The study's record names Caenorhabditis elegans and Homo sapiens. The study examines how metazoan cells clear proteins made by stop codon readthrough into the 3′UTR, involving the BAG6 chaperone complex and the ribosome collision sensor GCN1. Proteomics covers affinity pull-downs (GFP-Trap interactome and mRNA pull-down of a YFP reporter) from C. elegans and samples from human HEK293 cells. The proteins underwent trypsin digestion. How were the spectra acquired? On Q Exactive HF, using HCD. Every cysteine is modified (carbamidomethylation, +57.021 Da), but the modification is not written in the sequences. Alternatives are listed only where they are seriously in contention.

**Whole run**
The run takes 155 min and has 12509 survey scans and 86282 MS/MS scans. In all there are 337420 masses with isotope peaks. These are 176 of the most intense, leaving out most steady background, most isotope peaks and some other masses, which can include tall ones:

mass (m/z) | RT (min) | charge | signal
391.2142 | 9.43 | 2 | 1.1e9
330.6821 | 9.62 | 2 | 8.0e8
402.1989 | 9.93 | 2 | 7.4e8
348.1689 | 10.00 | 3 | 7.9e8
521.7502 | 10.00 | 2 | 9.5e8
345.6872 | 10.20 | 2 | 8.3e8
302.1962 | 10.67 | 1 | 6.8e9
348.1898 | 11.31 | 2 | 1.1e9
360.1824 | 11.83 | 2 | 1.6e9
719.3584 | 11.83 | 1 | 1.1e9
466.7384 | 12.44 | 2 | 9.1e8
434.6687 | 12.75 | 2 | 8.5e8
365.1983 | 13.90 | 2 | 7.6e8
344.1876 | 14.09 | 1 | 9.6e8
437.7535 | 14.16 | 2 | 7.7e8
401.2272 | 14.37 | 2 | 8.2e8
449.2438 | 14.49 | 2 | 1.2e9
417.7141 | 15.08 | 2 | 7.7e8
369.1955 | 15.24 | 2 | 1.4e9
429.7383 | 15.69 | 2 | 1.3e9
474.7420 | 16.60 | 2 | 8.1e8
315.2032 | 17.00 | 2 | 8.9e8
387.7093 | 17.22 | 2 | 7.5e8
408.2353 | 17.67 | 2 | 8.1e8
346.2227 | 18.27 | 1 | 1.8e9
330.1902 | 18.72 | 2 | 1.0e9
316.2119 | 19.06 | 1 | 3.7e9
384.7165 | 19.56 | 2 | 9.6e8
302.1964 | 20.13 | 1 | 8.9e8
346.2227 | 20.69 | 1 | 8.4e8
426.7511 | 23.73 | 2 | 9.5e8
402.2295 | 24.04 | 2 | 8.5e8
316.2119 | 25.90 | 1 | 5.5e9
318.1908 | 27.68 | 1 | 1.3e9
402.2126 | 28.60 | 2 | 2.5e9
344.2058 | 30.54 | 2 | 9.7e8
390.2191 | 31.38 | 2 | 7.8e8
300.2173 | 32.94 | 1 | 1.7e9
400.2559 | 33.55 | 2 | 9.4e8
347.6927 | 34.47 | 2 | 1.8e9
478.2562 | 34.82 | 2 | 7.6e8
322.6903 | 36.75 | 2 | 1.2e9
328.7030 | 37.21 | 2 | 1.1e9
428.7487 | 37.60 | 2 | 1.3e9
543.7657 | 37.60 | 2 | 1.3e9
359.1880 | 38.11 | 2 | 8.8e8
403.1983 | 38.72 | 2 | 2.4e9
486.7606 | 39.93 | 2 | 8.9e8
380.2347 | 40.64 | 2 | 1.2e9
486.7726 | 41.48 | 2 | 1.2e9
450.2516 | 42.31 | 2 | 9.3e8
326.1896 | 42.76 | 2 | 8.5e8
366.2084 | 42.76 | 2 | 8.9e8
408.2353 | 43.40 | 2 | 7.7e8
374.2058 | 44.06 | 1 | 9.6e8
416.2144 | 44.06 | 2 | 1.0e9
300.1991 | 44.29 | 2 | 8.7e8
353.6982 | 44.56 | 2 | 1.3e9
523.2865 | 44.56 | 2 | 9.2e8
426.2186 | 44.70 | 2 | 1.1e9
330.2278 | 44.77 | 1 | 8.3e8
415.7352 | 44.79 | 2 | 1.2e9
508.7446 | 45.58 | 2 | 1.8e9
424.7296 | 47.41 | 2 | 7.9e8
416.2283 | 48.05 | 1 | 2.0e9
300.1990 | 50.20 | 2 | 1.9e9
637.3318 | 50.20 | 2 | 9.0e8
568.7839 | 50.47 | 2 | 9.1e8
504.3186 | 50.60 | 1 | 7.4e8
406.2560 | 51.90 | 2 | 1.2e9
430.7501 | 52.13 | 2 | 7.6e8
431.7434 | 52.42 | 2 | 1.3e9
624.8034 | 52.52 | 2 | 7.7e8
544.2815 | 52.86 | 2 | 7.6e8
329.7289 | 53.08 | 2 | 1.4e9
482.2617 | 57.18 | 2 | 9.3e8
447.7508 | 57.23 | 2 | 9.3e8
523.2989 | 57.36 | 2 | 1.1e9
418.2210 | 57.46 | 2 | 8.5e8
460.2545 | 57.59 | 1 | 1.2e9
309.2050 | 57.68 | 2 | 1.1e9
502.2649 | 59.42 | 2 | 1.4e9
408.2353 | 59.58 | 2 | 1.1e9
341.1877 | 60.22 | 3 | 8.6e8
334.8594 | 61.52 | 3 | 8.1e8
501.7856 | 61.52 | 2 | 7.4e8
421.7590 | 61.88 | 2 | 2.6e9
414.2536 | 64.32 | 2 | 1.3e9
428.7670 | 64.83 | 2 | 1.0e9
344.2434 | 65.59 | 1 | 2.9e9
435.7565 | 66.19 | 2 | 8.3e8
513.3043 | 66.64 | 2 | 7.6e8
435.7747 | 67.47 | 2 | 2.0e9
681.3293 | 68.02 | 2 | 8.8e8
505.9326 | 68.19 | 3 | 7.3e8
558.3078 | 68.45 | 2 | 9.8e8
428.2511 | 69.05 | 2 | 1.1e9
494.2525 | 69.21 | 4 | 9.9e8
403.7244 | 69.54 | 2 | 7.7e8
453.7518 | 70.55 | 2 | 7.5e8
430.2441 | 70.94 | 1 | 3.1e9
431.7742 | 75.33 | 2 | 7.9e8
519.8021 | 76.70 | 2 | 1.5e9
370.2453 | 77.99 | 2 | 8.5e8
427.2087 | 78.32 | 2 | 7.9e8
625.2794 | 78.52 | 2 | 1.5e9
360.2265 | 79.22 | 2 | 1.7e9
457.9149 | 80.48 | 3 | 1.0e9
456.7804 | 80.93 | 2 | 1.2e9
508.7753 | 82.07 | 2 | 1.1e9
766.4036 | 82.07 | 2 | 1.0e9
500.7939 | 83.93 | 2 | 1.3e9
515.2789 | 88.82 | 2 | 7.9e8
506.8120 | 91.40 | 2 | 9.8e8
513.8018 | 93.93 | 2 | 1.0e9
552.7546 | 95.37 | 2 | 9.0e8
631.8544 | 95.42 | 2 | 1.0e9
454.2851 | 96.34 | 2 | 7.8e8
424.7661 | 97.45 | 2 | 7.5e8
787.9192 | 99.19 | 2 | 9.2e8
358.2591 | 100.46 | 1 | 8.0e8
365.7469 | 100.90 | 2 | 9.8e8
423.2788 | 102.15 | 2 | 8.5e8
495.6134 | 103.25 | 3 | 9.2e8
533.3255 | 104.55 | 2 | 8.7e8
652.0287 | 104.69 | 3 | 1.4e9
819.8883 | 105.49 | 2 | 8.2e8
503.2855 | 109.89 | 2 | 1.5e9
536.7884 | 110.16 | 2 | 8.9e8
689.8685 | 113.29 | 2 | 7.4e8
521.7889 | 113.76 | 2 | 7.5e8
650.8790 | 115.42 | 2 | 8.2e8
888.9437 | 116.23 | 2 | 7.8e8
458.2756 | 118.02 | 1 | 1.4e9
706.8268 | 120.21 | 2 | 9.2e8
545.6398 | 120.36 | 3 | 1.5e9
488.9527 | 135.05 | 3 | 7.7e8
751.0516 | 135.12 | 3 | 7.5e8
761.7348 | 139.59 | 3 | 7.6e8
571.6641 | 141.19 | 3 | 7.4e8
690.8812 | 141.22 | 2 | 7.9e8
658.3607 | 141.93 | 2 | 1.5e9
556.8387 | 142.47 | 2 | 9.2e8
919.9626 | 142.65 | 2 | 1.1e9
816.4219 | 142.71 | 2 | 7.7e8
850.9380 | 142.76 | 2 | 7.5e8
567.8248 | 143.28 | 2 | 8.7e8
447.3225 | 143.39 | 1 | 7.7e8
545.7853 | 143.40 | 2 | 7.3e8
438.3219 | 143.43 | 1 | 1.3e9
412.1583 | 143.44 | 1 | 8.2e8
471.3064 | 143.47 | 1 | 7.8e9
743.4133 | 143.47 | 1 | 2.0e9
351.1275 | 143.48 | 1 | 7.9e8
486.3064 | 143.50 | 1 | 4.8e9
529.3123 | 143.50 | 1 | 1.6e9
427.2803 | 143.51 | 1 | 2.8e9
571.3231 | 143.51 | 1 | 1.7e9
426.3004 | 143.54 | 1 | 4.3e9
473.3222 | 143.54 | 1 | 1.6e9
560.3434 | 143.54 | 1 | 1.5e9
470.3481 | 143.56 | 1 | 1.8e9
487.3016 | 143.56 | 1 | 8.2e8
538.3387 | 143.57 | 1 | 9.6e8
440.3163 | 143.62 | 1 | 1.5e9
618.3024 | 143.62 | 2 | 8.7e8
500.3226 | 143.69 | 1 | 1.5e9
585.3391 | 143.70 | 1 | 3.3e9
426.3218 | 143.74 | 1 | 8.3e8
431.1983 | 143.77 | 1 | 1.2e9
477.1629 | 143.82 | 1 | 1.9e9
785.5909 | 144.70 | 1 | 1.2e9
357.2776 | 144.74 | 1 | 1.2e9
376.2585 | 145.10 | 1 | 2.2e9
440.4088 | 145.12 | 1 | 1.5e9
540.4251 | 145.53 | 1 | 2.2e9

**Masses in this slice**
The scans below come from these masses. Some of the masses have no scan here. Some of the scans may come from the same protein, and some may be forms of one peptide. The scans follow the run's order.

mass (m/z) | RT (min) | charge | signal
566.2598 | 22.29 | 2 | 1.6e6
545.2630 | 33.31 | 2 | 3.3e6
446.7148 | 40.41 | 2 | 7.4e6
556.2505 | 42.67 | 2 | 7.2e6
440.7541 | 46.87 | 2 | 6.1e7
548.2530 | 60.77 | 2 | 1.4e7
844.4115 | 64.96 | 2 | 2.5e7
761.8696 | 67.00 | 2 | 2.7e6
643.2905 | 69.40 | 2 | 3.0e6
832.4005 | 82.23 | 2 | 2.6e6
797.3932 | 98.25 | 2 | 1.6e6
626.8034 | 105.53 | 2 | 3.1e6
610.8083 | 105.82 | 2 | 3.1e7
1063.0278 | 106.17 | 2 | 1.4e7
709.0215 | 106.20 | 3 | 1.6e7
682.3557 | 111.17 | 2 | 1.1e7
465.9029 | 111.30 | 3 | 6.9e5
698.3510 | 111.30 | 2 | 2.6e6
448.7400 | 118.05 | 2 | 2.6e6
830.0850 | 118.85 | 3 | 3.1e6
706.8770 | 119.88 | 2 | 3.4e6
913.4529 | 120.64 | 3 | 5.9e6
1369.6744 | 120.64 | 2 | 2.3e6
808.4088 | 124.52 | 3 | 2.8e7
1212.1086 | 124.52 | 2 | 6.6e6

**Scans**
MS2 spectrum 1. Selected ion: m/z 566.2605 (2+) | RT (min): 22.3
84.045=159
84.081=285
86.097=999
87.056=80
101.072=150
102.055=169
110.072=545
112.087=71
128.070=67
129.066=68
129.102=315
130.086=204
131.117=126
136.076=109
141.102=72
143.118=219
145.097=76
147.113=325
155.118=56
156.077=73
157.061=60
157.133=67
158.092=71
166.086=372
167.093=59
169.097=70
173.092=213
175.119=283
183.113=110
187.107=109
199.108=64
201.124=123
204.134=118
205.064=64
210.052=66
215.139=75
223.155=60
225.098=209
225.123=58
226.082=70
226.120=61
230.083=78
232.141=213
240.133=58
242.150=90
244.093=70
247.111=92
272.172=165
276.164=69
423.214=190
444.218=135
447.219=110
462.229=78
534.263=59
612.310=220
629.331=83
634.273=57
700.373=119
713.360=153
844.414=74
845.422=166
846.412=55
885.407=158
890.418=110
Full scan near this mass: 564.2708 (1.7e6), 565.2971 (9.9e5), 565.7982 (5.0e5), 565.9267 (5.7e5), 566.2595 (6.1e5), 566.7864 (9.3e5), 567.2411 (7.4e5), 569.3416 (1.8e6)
Interpreted peaks: 175.119 y1 +R, 232.141 y2 +G, 444.218 y4 +PD, 612.310 y6 +PA, 713.360 y7 +T, 885.407 y9 +GD, 247.111 b2 +VM[+15.9949], 158.092 y1-NH3, 183.113 b2-CH4SO, 240.133 b3-CH4SO, 534.263 precursor-CH4SO(2+), 112.087 imm. R-NH3
Candidate: VM[+15.9949]GDTPAPDGR - high, 90%

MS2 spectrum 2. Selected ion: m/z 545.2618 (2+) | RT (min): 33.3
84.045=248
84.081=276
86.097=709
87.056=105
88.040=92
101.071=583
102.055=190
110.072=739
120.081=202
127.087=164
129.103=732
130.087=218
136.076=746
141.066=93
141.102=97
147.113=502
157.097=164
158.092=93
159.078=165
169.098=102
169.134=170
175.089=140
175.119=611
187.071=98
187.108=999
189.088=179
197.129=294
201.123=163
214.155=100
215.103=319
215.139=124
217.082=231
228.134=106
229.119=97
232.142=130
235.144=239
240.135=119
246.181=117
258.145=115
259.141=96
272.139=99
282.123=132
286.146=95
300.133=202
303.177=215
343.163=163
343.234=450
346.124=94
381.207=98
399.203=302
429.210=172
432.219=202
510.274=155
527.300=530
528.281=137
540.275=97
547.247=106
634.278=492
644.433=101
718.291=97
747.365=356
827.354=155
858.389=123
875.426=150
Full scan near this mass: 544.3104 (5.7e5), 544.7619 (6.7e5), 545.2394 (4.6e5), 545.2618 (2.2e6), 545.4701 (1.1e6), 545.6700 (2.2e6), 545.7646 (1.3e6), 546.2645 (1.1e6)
Interpreted peaks: 175.119 y1 +R, 303.177 y2 +Q, 432.219 y3 +E, 547.247 y4 +D, 634.278 y5 +S, 747.365 y6 +I, 875.426 y7 +Q, 215.103 b2 +DV, 343.163 b3 +Q, 158.092 y1-NH3, 286.146 y2-NH3, 858.389 y7-NH3, 429.210 y7-H2O(2+), 88.040 a1, 187.108 a2, 84.045 imm. E-H2O, 86.097 imm. L/I, 101.071 imm. Q, 102.055 imm. E
Candidate: DVQISDEQR - very high, 99%

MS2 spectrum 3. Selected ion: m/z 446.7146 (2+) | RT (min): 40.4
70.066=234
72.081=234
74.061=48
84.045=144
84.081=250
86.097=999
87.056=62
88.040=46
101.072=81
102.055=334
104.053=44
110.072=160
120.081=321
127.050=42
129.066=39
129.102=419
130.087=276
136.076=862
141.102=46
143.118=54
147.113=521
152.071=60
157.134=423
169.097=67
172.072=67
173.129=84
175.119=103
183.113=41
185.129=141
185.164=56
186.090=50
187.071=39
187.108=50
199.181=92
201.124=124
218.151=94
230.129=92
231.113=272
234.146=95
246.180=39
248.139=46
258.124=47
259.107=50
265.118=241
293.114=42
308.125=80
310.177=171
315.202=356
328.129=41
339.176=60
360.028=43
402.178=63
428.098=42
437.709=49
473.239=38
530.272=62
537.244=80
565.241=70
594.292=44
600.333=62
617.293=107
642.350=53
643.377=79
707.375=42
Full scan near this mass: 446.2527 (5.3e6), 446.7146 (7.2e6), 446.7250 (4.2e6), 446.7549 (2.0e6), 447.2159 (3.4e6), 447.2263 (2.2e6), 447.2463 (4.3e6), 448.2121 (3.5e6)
Interpreted peaks: nothing assigned
Candidate: no confident match

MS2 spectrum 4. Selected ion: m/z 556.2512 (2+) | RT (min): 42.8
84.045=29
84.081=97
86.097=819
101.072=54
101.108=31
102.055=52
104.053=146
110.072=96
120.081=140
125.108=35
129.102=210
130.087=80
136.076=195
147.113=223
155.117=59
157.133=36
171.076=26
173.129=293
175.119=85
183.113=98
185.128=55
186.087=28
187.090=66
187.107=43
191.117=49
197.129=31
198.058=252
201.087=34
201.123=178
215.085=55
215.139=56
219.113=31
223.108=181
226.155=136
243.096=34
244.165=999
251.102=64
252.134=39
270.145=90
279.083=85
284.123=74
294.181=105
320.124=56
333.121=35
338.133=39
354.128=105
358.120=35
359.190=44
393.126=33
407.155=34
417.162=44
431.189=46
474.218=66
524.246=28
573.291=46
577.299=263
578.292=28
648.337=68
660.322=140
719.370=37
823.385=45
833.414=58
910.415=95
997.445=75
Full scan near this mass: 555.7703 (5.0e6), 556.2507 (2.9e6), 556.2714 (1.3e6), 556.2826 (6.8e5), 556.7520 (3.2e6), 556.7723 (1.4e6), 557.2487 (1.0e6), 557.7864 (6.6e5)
Interpreted peaks: 147.113 y1 +K, 294.181 y2 +F, 577.299 y5 +PGE, 648.337 y6 +A, 719.370 y7 +A, 833.414 y8 +N, 279.083 b2 +M[+15.9949]M, 393.126 b3 +N, 129.102 y1-H2O, 130.087 y1-NH3, 474.218 y9-NH3(2+), 215.085 b2-CH4SO, 524.246 precursor-CH4SO(2+), 84.045 imm. E-H2O, 84.081 imm. K-NH3, 101.108 imm. K, 102.055 imm. E, 104.053 imm. M, 120.081 imm. F
Candidate: M[+15.9949]MNAAPGEFK - low, 55% or MM[+15.9949]NAAPGEFK - low, 45%
These differ only in where the modification sits.
Another precursor seems to contribute: LSSYSVDDPK, 2+, precursor 555.77. Ions: 201.123 b2, 244.165 y2, 359.190 y3, 573.291 y5, 660.322 y6, 823.385 y7, 910.415 y8, 997.445 y9

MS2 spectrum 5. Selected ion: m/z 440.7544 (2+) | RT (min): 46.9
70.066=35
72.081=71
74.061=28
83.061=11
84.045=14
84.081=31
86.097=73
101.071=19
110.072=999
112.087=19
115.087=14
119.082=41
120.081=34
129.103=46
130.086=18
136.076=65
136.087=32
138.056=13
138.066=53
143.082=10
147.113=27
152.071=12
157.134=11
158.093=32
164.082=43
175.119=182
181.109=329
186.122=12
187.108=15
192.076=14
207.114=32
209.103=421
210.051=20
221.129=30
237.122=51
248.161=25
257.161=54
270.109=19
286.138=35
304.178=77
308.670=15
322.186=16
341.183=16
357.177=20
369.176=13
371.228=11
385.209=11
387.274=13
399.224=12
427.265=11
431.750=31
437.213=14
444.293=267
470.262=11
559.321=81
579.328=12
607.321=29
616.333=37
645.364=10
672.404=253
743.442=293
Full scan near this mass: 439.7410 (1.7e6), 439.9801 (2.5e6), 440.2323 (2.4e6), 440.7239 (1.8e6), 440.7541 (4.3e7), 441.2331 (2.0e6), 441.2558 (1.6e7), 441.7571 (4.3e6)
Interpreted peaks: 175.119 y1 +R, 387.274 y3 +LV, 444.293 y4 +G, 559.321 y5 +D, 672.404 y6 +L, 743.442 y7 +A, 209.103 b2 +HA, 322.186 b3 +L, 437.213 b4 +D, 607.321 b6 +GL, 158.093 y1-NH3, 257.161 y2-NH3, 427.265 y4-NH3, 304.178 b3-H2O, 181.109 a2, 579.328 a6, 431.750 precursor-H2O(2+), 286.138 int(LDG), 357.177 int(ALDG), 385.209 int(DGLV), 399.224 int(LDGL), 72.081 imm. V, 86.097 imm. L/I, 110.072 imm. H, 112.087 imm. R-NH3
Candidate: HALDGLVR - very high, 99%

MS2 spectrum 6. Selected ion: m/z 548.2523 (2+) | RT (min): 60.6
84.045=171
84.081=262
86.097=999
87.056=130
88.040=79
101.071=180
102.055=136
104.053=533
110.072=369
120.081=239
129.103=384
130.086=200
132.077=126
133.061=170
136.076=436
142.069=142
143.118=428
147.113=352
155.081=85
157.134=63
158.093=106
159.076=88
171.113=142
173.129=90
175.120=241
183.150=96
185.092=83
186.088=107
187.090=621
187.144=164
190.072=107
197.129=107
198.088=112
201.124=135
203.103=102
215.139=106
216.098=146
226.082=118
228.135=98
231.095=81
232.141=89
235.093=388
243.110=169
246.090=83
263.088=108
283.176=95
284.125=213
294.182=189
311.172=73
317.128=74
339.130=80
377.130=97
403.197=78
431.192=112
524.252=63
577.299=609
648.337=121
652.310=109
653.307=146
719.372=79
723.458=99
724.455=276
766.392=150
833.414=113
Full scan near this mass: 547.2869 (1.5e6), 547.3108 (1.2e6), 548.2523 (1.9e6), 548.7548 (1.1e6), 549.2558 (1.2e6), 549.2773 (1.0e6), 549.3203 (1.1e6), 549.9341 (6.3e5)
Interpreted peaks: 147.113 y1 +K, 294.182 y2 +F, 577.299 y5 +PGE, 648.337 y6 +A, 719.372 y7 +A, 833.414 y8 +N, 263.088 b2 +MM, 377.130 b3 +N, 129.103 y1-H2O, 130.086 y1-NH3, 235.093 a2, 284.125 int(PGE), 317.128 int(MNA), 431.192 int(PGEF), 84.045 imm. E-H2O, 84.081 imm. K-NH3, 87.056 imm. N, 102.055 imm. E, 104.053 imm. M, 120.081 imm. F
Candidate: MMNAAPGEFK - very high, 99%

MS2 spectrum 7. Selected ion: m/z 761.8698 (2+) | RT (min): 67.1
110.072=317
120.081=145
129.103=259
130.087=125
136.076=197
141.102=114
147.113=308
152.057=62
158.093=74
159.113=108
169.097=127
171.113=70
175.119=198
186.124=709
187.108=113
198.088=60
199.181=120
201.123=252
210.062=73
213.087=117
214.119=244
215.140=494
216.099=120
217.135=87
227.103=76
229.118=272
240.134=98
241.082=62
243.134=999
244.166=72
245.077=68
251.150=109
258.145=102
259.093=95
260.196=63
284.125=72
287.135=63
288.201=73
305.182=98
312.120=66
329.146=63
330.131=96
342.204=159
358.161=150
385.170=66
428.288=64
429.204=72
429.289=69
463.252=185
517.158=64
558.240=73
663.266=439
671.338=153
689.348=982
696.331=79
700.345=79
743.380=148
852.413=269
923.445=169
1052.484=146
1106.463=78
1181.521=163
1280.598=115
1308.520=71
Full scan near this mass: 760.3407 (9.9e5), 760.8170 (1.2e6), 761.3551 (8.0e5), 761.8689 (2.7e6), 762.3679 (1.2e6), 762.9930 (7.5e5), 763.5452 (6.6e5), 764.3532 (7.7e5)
Interpreted peaks: 147.113 y1 +K, 305.182 y3 +TG, 463.252 y5 +GT, 689.348 y7 +PE, 852.413 y8 +Y, 923.445 y9 +A, 1052.484 y10 +E, 1181.521 y11 +E, 1280.598 y12 +V, 243.134 b2 +IE, 342.204 b3 +V, 129.103 y1-H2O, 130.087 y1-NH3, 186.124 y2-H2O, 187.108 y2-NH3, 696.331 y13-H2O(2+), 215.140 a2, 201.123 int(EV-CO), 227.103 int(PE), 229.118 int(EV), 241.082 int(EE-H2O), 259.093 int(EE), 284.125 int(PEG), 312.120 int(EEA-H2O), 330.131 int(EEA), 358.161 int(EVE), 385.170 int(PEGT), 136.076 imm. Y
Candidate: IEVEEAYPEGTTGK - very high, 99%

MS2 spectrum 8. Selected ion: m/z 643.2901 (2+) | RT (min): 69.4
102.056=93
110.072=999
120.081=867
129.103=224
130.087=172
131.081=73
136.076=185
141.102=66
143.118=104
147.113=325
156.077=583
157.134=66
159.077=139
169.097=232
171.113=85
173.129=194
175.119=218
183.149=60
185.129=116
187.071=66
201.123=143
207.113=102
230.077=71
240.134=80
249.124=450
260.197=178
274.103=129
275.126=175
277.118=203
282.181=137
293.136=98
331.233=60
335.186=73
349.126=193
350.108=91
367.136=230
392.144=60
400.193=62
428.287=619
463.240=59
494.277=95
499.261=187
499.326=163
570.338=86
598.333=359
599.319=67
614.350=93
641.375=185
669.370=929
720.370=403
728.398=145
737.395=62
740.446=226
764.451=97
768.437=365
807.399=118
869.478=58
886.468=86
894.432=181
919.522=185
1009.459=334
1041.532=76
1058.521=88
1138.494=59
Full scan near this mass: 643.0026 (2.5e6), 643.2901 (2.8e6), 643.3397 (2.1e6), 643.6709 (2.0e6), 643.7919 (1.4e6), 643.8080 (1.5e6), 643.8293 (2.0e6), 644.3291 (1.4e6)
Interpreted peaks: 175.119 y1 +R, 494.277 y4 +TAF, 720.370 y6 +PE, 807.399 y7 +S, 894.432 y8 +S, 1009.459 y9 +D, 1138.494 y10 +E, 277.118 b2 +FE, 392.144 b3 +D, 249.124 a2, 102.056 imm. E, 120.081 imm. F
Candidate: FEDSSPETAFR - very high, 99%
Another precursor seems to contribute: NREVVAVTGDGTNDAPALK, 3+, precursor 643.00. Ions: 147.113 y1, 260.197 y2, 331.233 y3, 400.193 b3, 428.287 y4, 499.261 b4, 499.326 y5, 598.333 b5, 614.350 y6, 669.370 b6, 728.398 y7, 768.437 b7, 886.468 y9, 1041.532 b10

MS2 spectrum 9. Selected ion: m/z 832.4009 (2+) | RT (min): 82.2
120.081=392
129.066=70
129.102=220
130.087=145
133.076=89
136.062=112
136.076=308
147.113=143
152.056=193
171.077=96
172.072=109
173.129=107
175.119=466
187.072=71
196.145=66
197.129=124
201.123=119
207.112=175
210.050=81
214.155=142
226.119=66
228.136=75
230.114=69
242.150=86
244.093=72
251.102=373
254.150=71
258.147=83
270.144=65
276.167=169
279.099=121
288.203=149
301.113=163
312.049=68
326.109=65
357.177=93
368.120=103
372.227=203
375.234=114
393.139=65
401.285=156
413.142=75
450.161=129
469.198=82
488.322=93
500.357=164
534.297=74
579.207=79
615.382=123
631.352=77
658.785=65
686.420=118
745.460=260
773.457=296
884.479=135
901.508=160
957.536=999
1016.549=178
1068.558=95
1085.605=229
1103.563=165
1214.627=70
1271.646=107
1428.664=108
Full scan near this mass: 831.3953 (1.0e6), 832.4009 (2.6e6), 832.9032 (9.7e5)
Interpreted peaks: 175.119 y1 +R, 276.167 y2 +T, 375.234 y3 +V, 488.322 y4 +I, 745.460 y7 +GSI, 957.536 y9 +PD, 1085.605 y10 +Q, 1214.627 y11 +E, 1271.646 y12 +G, 279.099 b2 +DY, 393.139 b3 +N, 450.161 b4 +G, 579.207 b5 +E, 1068.558 y10-NH3, 534.297 y10-H2O(2+), 251.102 a2, 258.147 int(GSI), 301.113 int(NGE), 136.076 imm. Y
Candidate: DYNGEQPDGSIIVTR - very high, 99%

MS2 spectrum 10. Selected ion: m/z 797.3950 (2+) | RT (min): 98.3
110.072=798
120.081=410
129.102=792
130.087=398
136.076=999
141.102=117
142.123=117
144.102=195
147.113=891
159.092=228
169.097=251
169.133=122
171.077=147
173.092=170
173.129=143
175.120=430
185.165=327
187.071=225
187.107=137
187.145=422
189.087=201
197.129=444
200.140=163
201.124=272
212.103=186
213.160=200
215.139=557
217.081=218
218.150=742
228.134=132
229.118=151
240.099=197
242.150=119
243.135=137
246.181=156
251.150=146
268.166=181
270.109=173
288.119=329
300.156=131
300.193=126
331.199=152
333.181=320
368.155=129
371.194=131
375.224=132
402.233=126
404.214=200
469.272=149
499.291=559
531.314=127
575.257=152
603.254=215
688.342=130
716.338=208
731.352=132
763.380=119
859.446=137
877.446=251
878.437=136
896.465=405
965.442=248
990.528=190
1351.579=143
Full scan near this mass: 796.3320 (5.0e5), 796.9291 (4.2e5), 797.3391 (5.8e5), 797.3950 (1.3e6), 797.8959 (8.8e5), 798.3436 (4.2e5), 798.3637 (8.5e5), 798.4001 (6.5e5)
Interpreted peaks: 147.113 y1 +K, 218.150 y2 +A, 333.181 y3 +D, 404.214 y4 +A, 877.446 y8, 990.528 y9 +L, 189.087 b2 +ST, 603.254 b5 +YNH, 716.338 b6 +L, 129.102 y1-H2O, 130.087 y1-NH3, 200.140 y2-H2O, 201.124 y2-NH3, 499.291 y5-H2O, 171.077 b2-H2O, 575.257 a5, 688.342 a6, 187.071 int(AD), 251.150 int(HL), 300.156 int(LAD), 371.194 int(LADA), 110.072 imm. H, 136.076 imm. Y, 159.092 imm. W
Candidate: STYNHLSSWLADAK picked at isotope +1 - very high, 99%

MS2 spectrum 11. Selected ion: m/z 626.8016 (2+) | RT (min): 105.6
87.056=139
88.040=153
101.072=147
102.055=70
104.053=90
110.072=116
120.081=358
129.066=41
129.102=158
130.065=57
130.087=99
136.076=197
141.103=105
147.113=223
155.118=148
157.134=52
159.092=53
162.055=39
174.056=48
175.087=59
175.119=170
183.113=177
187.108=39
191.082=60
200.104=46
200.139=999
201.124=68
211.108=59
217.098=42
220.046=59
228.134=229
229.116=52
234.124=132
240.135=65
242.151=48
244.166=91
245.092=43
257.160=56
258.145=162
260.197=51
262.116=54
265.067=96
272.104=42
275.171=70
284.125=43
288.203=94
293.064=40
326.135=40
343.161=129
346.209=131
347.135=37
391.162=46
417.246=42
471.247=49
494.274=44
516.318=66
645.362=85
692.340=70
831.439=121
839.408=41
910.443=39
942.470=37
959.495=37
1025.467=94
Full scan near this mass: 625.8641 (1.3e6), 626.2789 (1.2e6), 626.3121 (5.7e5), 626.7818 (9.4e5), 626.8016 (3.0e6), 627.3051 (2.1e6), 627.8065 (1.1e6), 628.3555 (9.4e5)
Interpreted peaks: 147.113 y1 +K, 275.171 y2 +Q, 346.209 y3 +A, 692.340 y6 +GAW[+31.9898], 839.408 y7 +F, 910.443 y8 +A, 1025.467 y9 +D, 228.134 b2 +NI, 343.161 b3 +D, 129.102 y1-H2O, 130.087 y1-NH3, 257.160 y2-H2O, 258.145 y2-NH3, 211.108 b2-NH3, 326.135 b3-NH3, 87.056 a1, 200.139 a2, 129.066 int(GA), 200.104 int(AQ), 201.124 int(ID-CO), 229.116 int(ID), 347.135 int(GAW[+31.9898]), 391.162 int(DAFG), 88.040 imm. D, 101.072 imm. Q, 120.081 imm. F, 159.092 imm. W
Candidate: NIDAFGAW[+31.9898]AQK - high, 85%

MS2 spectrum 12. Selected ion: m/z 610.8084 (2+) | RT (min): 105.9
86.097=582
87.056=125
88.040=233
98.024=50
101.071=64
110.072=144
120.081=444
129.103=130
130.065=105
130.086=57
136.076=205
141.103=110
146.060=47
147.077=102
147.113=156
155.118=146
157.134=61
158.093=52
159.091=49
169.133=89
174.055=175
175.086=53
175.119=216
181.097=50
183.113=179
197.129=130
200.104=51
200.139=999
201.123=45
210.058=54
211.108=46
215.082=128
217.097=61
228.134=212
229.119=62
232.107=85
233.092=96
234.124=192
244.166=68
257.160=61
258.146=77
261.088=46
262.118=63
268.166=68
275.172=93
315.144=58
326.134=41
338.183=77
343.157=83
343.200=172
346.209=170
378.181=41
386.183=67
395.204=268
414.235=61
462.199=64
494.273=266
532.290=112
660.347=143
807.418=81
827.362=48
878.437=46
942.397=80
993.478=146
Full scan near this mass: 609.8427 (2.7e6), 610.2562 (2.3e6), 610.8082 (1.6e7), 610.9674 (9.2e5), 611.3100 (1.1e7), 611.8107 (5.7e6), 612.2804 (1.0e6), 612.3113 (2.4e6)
Against scan 11, the neutral mass is about 31.99 Da lighter. The peaks in common include scan 11's b2, b3, y1, y2 and y3. Moved by the same mass: that scan's y6 to 660.347, y7 to 807.418, y9 to 993.478.
Interpreted peaks: 147.113 y1 +K, 275.172 y2 +Q, 346.209 y3 +A, 532.290 y4 +W, 660.347 y6 +GA, 807.418 y7 +F, 993.478 y9 +DA, 228.134 b2 +NI, 343.157 b3 +D, 129.103 y1-H2O, 130.086 y1-NH3, 257.160 y2-H2O, 258.146 y2-NH3, 211.108 b2-NH3, 326.134 b3-NH3, 87.056 a1, 200.139 a2, 200.104 int(AQ), 201.123 int(ID-CO), 229.119 int(ID), 315.144 int(GAW), 386.183 int(WAQ), 86.097 imm. L/I, 88.040 imm. D, 101.071 imm. Q, 120.081 imm. F, 159.091 imm. W
Candidate: NIDAFGAWAQK - very high, 99%

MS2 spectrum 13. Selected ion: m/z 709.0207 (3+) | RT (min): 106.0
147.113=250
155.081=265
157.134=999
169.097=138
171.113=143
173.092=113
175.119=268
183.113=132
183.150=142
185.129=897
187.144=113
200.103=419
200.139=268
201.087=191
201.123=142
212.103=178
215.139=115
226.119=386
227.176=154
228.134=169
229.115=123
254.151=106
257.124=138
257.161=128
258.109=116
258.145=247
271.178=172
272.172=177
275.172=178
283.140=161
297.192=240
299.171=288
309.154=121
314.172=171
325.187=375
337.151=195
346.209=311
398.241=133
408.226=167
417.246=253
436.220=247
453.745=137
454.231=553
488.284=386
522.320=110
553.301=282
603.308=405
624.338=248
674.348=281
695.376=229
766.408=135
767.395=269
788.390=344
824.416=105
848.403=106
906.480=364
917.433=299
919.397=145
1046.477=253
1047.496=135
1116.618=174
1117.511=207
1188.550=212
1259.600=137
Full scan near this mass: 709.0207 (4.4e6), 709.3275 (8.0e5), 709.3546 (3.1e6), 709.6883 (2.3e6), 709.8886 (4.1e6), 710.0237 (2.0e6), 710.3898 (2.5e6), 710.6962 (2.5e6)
Interpreted peaks: 147.113 y1 +K, 275.172 y2 +Q, 346.209 y3 +A, 417.246 y4 +A, 488.284 y5 +A, 603.308 y6 +D, 674.348 y7 +A, 788.390 y8 +N, 917.433 y9 +E, 1046.477 y10 +E, 1117.511 y11 +A, 1188.550 y12 +A, 185.129 b2 +AL, 314.172 b3 +E, 767.395 b8, 257.161 y2-H2O, 258.145 y2-NH3, 157.134 a2, 155.081 int(PG), 171.113 int(AV), 173.092 int(AE-CO), 200.103 int(AQ), 201.087 int(AE), 226.119 int(PGA), 228.134 int(GAV), 258.109 int(ADA), 325.187 int(PGAV), 454.231 int(PGAVE), 553.301 int(PGAVEV)
Candidate: ALEPGAVEVAAAEENADAAAQK - very high, 99%

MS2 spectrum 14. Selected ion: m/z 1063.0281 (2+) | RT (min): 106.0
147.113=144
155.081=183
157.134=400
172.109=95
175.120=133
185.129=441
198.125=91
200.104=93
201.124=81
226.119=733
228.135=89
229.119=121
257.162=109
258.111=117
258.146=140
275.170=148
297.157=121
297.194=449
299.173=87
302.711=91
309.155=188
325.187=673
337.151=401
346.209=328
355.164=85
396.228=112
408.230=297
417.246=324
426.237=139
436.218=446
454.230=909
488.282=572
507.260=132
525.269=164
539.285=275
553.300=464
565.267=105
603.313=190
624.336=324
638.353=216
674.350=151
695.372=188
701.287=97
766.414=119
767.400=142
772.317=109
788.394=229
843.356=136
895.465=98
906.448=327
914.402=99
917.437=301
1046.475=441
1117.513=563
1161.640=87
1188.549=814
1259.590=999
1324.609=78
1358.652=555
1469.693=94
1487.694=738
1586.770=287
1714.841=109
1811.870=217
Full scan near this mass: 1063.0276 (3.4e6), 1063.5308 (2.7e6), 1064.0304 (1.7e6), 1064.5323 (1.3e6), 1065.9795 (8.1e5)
The same neutral mass as scan 13, at another charge and at about the same time. The peaks in common include that scan's y5, y6, y7, y8, y9, y10, y11 and y12.
Interpreted peaks: 147.113 y1 +K, 275.170 y2 +Q, 346.209 y3 +A, 417.246 y4 +A, 488.282 y5 +A, 603.313 y6 +D, 674.350 y7 +A, 788.394 y8 +N, 917.437 y9 +E, 1046.475 y10 +E, 1117.513 y11 +A, 1188.549 y12 +A, 1259.590 y13 +A, 1358.652 y14 +V, 1487.694 y15 +E, 1586.770 y16 +V, 1714.841 y18 +GA, 1811.870 y19 +P, 906.448 y19(2+), 185.129 b2 +AL, 539.285 b6, 638.353 b7 +V, 767.400 b8 +E, 257.162 y2-H2O, 258.146 y2-NH3, 1469.693 y15-H2O, 157.134 a2, 155.081 int(PG), 172.109 int(AQ-CO), 200.104 int(AQ), 201.124 int(VE-CO), 226.119 int(PGA), 228.135 int(GAV), 229.119 int(VE), 258.111 int(ADA), 325.187 int(PGAV), 355.164 int(EPGA), 454.230 int(PGAVE), 553.300 int(PGAVEV)
Candidate: ALEPGAVEVAAAEENADAAAQK - very high, 99%

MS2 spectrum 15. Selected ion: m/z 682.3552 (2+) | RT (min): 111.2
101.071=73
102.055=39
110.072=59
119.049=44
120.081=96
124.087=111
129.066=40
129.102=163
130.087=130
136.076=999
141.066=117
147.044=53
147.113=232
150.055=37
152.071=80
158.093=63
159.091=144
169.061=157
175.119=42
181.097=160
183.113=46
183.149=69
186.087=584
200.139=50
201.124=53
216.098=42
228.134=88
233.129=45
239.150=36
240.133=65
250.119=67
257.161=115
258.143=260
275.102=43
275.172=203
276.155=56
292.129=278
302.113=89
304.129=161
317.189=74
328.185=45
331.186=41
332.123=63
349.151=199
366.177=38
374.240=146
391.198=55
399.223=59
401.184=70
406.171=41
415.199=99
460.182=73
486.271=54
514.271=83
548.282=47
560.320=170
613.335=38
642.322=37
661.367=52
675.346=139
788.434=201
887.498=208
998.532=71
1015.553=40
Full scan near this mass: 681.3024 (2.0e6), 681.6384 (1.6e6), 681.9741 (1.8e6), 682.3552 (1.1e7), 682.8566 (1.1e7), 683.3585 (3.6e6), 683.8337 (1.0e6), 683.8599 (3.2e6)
Interpreted peaks: 147.113 y1 +K, 275.172 y2 +Q, 374.240 y3 +V, 560.320 y4 +W, 675.346 y5 +D, 788.434 y6 +I, 887.498 y7 +V, 1015.553 y8 +Q, 186.087 b2 +AN, 349.151 b3 +Y, 129.102 y1-H2O, 130.087 y1-NH3, 257.161 y2-H2O, 258.143 y2-NH3, 998.532 y8-NH3, 169.061 b2-NH3, 332.123 b3-NH3, 460.182 b4-NH3, 158.093 a2, 200.139 int(QV-CO), 228.134 int(QV), 292.129 int(YQ), 302.113 int(DW), 328.185 int(VID), 391.198 int(YQV), 401.184 int(DWV), 406.171 int(NYQ), 415.199 int(IDW), 101.071 imm. Q, 136.076 imm. Y, 159.091 imm. W
Candidate: ANYQVIDWVQK - very high, 99%

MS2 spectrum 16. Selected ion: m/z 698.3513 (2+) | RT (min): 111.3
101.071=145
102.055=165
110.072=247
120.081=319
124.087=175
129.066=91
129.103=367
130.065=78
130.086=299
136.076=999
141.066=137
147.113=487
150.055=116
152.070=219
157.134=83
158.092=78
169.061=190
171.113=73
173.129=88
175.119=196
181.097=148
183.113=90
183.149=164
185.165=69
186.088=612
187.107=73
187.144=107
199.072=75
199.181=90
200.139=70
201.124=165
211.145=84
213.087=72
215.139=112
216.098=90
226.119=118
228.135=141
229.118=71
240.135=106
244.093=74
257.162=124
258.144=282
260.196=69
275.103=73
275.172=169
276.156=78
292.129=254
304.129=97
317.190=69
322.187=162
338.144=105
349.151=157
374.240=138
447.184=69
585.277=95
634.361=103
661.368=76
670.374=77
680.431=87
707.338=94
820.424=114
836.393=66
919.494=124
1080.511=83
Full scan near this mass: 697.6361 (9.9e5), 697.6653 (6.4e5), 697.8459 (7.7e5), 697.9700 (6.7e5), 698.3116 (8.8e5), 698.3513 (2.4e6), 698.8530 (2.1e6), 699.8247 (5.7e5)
Against scan 15, this peptide measures about 31.99 Da heavier. Shared peaks include scan 15's b2, b3, y1, y2 and y3. Moved by the same mass: that scan's y5 to 707.338, y6 to 820.424, y7 to 919.494.
Interpreted peaks: 147.113 y1 +K, 275.172 y2 +Q, 374.240 y3 +V, 707.338 y5 +DW[+31.9898], 820.424 y6 +I, 919.494 y7 +V, 186.088 b2 +AN, 349.151 b3 +Y, 129.103 y1-H2O, 130.086 y1-NH3, 257.162 y2-H2O, 258.144 y2-NH3, 169.061 b2-NH3, 158.092 a2, 101.071 imm. Q, 136.076 imm. Y
Candidate: ANYQVIDW[+31.9898]VQK - high, 85%

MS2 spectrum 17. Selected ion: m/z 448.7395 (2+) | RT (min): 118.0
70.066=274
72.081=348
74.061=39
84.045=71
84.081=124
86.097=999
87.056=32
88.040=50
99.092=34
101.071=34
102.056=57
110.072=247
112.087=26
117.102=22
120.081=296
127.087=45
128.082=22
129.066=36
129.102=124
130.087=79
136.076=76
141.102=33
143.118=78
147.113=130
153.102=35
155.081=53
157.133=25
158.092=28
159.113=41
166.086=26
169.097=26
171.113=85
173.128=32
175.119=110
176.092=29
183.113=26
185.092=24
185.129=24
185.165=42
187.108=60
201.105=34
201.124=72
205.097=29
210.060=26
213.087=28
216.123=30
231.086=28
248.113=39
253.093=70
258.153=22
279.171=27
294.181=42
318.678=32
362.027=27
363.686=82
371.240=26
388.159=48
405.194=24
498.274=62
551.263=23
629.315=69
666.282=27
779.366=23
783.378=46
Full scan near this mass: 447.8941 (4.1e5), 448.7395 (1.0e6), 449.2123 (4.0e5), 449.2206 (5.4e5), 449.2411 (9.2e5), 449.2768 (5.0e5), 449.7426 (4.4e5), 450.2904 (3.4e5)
Interpreted peaks: 147.113 y1 +K, 294.181 y2 +F, 498.274 y4 +GF, 629.315 y5 +M, 363.686 y6(2+) +P, 783.378 y7 +G, 171.113 b2 +LG, 129.102 y1-H2O, 130.087 y1-NH3, 153.102 b2-H2O, 143.118 a2, 127.087 int(GP-CO), 155.081 int(GP), 205.097 int(GF), 70.066 imm. P, 84.081 imm. K-NH3, 86.097 imm. L/I, 120.081 imm. F
Candidate: LGPMGFFK - very high, 99%

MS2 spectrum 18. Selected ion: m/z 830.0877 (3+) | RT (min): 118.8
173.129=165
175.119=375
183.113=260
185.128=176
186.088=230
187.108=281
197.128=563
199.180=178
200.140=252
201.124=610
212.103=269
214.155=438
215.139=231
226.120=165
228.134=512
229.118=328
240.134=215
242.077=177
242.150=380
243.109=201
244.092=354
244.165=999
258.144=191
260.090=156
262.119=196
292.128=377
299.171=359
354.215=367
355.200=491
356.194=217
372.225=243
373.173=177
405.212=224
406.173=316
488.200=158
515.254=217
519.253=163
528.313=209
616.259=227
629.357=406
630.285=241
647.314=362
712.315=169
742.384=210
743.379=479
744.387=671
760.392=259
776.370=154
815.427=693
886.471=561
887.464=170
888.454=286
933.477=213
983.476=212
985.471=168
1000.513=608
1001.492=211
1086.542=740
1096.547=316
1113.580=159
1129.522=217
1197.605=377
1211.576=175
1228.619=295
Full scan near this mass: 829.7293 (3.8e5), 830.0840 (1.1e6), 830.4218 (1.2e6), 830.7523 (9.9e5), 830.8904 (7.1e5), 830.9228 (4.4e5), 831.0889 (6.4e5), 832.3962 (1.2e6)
Interpreted peaks: 244.165 y2 +PK, 372.225 y3 +Q, 528.313 y5 +GV, 629.357 y6 +T, 744.387 y7 +D, 815.427 y8 +A, 886.471 y9 +A, 1000.513 y10 +N, 1113.580 y11 +L, 1228.619 y12 +D, 743.379 y15(2+) +GSL, 242.150 b2 +QI, 405.212 b3 +Y, 647.314 b5 +QN, 760.392 b6 +I, 888.454 b7 +Q, 354.215 y3-H2O, 355.200 y3-NH3, 983.476 y10-NH3, 1096.547 y11-NH3, 1211.576 y12-NH3, 515.254 b4-H2O, 630.285 b5-NH3, 742.384 b6-H2O, 985.471 b8-H2O, 1129.522 b10-H2O, 214.155 a2, 173.129 int(SL-CO), 183.113 int(SL-H2O), 186.088 int(NA), 200.140 int(NI-CO), 201.124 int(SL), 226.120 int(QP), 228.134 int(NI), 229.118 int(LD), 240.134 int(GSL-H2O), 242.077 int(DGS-H2O), 243.109 int(QN), 244.092 int(QD), 258.144 int(GSL), 260.090 int(DGS), 292.128 int(YQ), 299.171 int(LNA), 356.194 int(QNI), 373.173 int(DGSL), 406.173 int(YQN), 519.253 int(IYQN)
Candidate: QIYQNIQDGSLDLNAADTGVQPK - very high, 99%

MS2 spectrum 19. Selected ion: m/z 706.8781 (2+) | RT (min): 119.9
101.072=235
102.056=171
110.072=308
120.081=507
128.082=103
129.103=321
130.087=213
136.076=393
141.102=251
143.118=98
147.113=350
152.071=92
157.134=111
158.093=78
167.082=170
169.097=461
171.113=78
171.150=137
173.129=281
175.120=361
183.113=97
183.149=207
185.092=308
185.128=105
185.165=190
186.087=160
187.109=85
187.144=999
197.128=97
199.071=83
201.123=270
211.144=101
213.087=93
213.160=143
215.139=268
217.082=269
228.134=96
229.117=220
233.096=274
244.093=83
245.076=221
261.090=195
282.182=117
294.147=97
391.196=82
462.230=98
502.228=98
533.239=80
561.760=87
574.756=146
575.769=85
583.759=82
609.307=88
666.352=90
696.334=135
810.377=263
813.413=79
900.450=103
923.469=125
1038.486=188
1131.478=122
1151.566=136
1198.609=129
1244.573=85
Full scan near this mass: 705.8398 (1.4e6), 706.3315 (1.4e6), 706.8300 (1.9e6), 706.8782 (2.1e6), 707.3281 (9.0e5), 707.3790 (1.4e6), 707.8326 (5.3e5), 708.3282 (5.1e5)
Interpreted peaks: 147.113 y1 +K, 666.352 y5, 813.413 y6 +F, 900.450 y7 +S, 1198.609 y10 +GQL, 215.139 b2 +TI, 129.103 y1-H2O, 130.087 y1-NH3, 197.128 b2-H2O, 187.144 a2, 101.072 imm. Q, 120.081 imm. F, 136.076 imm. Y
Candidate: TIGQLSFYDQIK - moderate, 80%

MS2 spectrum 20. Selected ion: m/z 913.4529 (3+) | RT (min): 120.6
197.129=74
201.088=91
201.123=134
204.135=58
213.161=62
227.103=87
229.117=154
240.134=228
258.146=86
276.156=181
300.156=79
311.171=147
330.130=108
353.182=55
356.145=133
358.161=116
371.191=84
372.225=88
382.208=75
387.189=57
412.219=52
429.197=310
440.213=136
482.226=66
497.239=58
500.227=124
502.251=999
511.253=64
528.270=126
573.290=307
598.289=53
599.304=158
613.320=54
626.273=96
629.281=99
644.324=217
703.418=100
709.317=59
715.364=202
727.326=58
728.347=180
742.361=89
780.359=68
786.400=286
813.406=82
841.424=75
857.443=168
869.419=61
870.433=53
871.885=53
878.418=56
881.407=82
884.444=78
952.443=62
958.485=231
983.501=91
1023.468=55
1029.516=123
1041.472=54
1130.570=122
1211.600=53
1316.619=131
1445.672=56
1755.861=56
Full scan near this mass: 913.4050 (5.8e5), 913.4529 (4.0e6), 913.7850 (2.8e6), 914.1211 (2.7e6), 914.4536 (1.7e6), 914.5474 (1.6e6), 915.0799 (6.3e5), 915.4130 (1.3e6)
Interpreted peaks: 276.156 y2 +EK, 502.251 y4 +PE, 573.290 y5 +A, 644.324 y6 +A, 715.364 y7 +A, 786.400 y8 +A, 857.443 y9 +A, 958.485 y10 +T, 1029.516 y11 +A, 1130.570 y12 +T, 1316.619 y14 +GE, 1445.672 y15 +E, 1755.861 y19, 878.418 y19(2+), 229.117 b2 +VE, 358.161 b3 +E, 429.197 b4 +A, 528.270 b5 +V, 599.304 b6 +A, 728.347 b7 +E, 841.424 b8 +I, 983.501 b10 +AA, 258.146 y2-H2O, 387.189 y3-H2O, 869.419 y19-H2O(2+), 201.123 a2, 201.088 int(EA), 227.103 int(PE), 240.134 int(AAP), 300.156 int(EAV), 311.171 int(AAPA), 330.130 int(EEA), 356.145 int(PEE), 371.191 int(EAVA), 440.213 int(PAAAE), 497.239 int(PAAAEG)
Candidate: VEEAVAEIAAPAAAEGETATAAAAAPEEK - very high, 99%

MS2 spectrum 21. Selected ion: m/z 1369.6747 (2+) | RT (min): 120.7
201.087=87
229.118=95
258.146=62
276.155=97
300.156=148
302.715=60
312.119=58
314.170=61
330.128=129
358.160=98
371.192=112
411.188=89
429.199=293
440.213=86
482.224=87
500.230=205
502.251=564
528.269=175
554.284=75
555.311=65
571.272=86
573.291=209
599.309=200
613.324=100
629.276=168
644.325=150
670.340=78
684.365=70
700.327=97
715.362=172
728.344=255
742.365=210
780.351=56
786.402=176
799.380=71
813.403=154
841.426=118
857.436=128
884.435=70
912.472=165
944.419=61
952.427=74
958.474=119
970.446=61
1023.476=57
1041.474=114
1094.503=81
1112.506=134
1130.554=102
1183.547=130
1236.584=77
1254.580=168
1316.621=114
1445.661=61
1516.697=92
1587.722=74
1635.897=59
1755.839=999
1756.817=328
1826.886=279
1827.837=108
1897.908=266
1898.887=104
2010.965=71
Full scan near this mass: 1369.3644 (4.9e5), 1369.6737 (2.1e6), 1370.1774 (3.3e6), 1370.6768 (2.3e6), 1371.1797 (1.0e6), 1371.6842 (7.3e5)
The same neutral mass as scan 20, in a different charge state and at about the same time. Recurring here: that scan's y7, y8, y9, y10, y12, y14, y15 and y19.
Interpreted peaks: 276.155 y2 +EK, 502.251 y4 +PE, 573.291 y5 +A, 644.325 y6 +A, 715.362 y7 +A, 786.402 y8 +A, 857.436 y9 +A, 958.474 y10 +T, 1130.554 y12 +TA, 1316.621 y14 +GE, 1445.661 y15 +E, 1516.697 y16 +A, 1587.722 y17 +A, 1755.839 y19 +PA, 1826.886 y20 +A, 1897.908 y21 +A, 2010.965 y22 +I, 229.118 b2 +VE, 358.160 b3 +E, 429.199 b4 +A, 528.269 b5 +V, 599.309 b6 +A, 728.344 b7 +E, 841.426 b8 +I, 912.472 b9 +A, 258.146 y2-H2O, 411.188 b4-H2O, 201.087 int(EA), 300.156 int(EAV), 312.119 int(EEA-H2O), 314.170 int(AEI), 330.128 int(EEA), 371.192 int(EAVA), 440.213 int(PAAAE)
Candidate: VEEAVAEIAAPAAAEGETATAAAAAPEEK - very high, 99%

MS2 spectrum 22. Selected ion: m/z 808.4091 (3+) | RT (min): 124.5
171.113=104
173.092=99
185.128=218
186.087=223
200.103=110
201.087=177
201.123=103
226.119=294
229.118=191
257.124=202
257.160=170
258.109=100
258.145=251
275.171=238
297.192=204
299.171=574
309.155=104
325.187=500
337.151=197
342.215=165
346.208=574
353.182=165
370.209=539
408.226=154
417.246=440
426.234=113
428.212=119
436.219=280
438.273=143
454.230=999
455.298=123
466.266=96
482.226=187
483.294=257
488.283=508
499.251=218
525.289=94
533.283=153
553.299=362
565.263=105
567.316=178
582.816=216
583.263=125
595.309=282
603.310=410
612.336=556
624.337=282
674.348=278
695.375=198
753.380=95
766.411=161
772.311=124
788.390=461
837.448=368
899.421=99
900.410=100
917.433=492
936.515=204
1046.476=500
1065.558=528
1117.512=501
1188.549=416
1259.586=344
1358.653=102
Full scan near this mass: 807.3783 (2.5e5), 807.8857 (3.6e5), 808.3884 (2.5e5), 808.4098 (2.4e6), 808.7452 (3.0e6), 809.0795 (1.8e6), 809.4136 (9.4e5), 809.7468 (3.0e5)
Compared with scan 14, this peptide measures about 298.16 Da heavier. Shared peaks include scan 14's y7, y8, y9, y10, y11, y12, y13 and y14. Moved by the same mass: that scan's b2 to 483.294 (b5 here), b6 to 837.448 (b9 here), b7 to 936.515 (b10 here), b8 to 1065.558 (b11 here).
Interpreted peaks: 275.171 y2 +QK, 346.208 y3 +A, 417.246 y4 +A, 488.283 y5 +A, 603.310 y6 +D, 674.348 y7 +A, 788.390 y8 +N, 917.433 y9 +E, 1046.476 y10 +E, 1117.512 y11 +A, 1188.549 y12 +A, 1259.586 y13 +A, 1358.653 y14 +V, 185.128 b2 +LA, 299.171 b3 +N, 370.209 b4 +A, 483.294 b5 +L, 612.336 b6 +E, 766.411 b8 +PG, 837.448 b9 +A, 936.515 b10 +V, 1065.558 b11 +E, 257.160 y2-H2O, 258.145 y2-NH3, 899.421 y9-H2O, 900.410 y9-NH3, 353.182 b4-NH3, 466.266 b5-NH3, 595.309 b6-NH3, 342.215 a4, 455.298 a5, 171.113 int(AV), 173.092 int(AE-CO), 186.087 int(AN), 200.103 int(AQ), 201.087 int(AE), 201.123 int(VE-CO), 226.119 int(PGA), 229.118 int(VE), 257.124 int(ANA), 258.109 int(ADA), 325.187 int(PGAV), 428.212 int(NALE), 454.230 int(PGAVE), 553.299 int(PGAVEV)
Candidate: LANALEPGAVEVAAAEENADAAAQK - very high, 99%

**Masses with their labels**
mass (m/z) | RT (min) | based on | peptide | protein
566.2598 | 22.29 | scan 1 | VM[+15.9949]GDTPAPDGR | tps-2
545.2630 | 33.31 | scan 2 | DVQISDEQR | tps-2
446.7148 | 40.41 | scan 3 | unknown | -
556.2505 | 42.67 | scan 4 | M[+15.9949]MNAAPGEFK (site uncertain) | slc-25a10
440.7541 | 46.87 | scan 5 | HALDGLVR | slc-25a10
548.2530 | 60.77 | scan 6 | MMNAAPGEFK | slc-25a10
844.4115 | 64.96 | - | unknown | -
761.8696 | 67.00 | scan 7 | IEVEEAYPEGTTGK | Acyl-coenzyme A thioesterase 1-like (Q9GYN3)
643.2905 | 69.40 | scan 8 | FEDSSPETAFR | Acyl-coenzyme A thioesterase 1-like (Q9GYN3)
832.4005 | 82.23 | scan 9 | DYNGEQPDGSIIVTR | pri-2
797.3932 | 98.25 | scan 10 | STYNHLSSWLADAK picked at isotope +1 | rab-14
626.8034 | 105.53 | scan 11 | NIDAFGAW[+31.9898]AQK | chdp-1
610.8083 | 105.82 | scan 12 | NIDAFGAWAQK | chdp-1
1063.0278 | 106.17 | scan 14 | ALEPGAVEVAAAEENADAAAQK | chdp-1
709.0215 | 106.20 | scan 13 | ALEPGAVEVAAAEENADAAAQK | chdp-1
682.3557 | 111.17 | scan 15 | ANYQVIDWVQK | chdp-1
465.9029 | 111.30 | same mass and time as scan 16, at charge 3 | ANYQVIDW[+31.9898]VQK | chdp-1
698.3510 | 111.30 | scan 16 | ANYQVIDW[+31.9898]VQK | chdp-1
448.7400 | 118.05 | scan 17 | LGPMGFFK | slc-25a10
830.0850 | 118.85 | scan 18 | QIYQNIQDGSLDLNAADTGVQPK | rab-14
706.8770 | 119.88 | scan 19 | TIGQLSFYDQIK (uncertain) | slc-25a10, if the peptide is right
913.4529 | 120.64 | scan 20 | VEEAVAEIAAPAAAEGETATAAAAAPEEK | chdp-1
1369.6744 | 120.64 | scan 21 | VEEAVAEIAAPAAAEGETATAAAAAPEEK | chdp-1
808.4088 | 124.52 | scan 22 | LANALEPGAVEVAAAEENADAAAQK | chdp-1
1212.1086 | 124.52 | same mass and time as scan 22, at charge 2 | LANALEPGAVEVAAAEENADAAAQK | chdp-1

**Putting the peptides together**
- Scans 1 and 2: 2 peptides of Alpha,alpha-trehalose-phosphate synthase [UDP-forming] 2 (tps-2, O45380). These scans cover residues 22-30 and 573-583 of its 1229 residues.
- Scans 4, 5, 6 and 17: 3 peptides of Mitochondrial dicarboxylate carrier (slc-25a10, G5EE96). These scans cover residues 143-150, 227-236 and 248-255 of its 290 residues. Scan 19 may belong here too.
- Scans 7 and 8: 2 peptides of Acyl-coenzyme A thioesterase 1-like (CELE_K05B2.4, Q9GYN3). These scans cover residues 133-146 and 316-326 of its 431 residues.
- Scans 10 and 18: 2 peptides of Ras-related protein Rab-14 (rab-14, Q93874). These scans cover residues 97-110 and 171-193 of its 210 residues.
- Scans 11, 12, 13, 14, 15, 16, 20, 21 and 22: 5 peptides of Calponin homology domain-containing protein (chdp-1, P91027). These scans cover residues 40-68, 123-133, 170-194 and 200-210 of its 338 residues.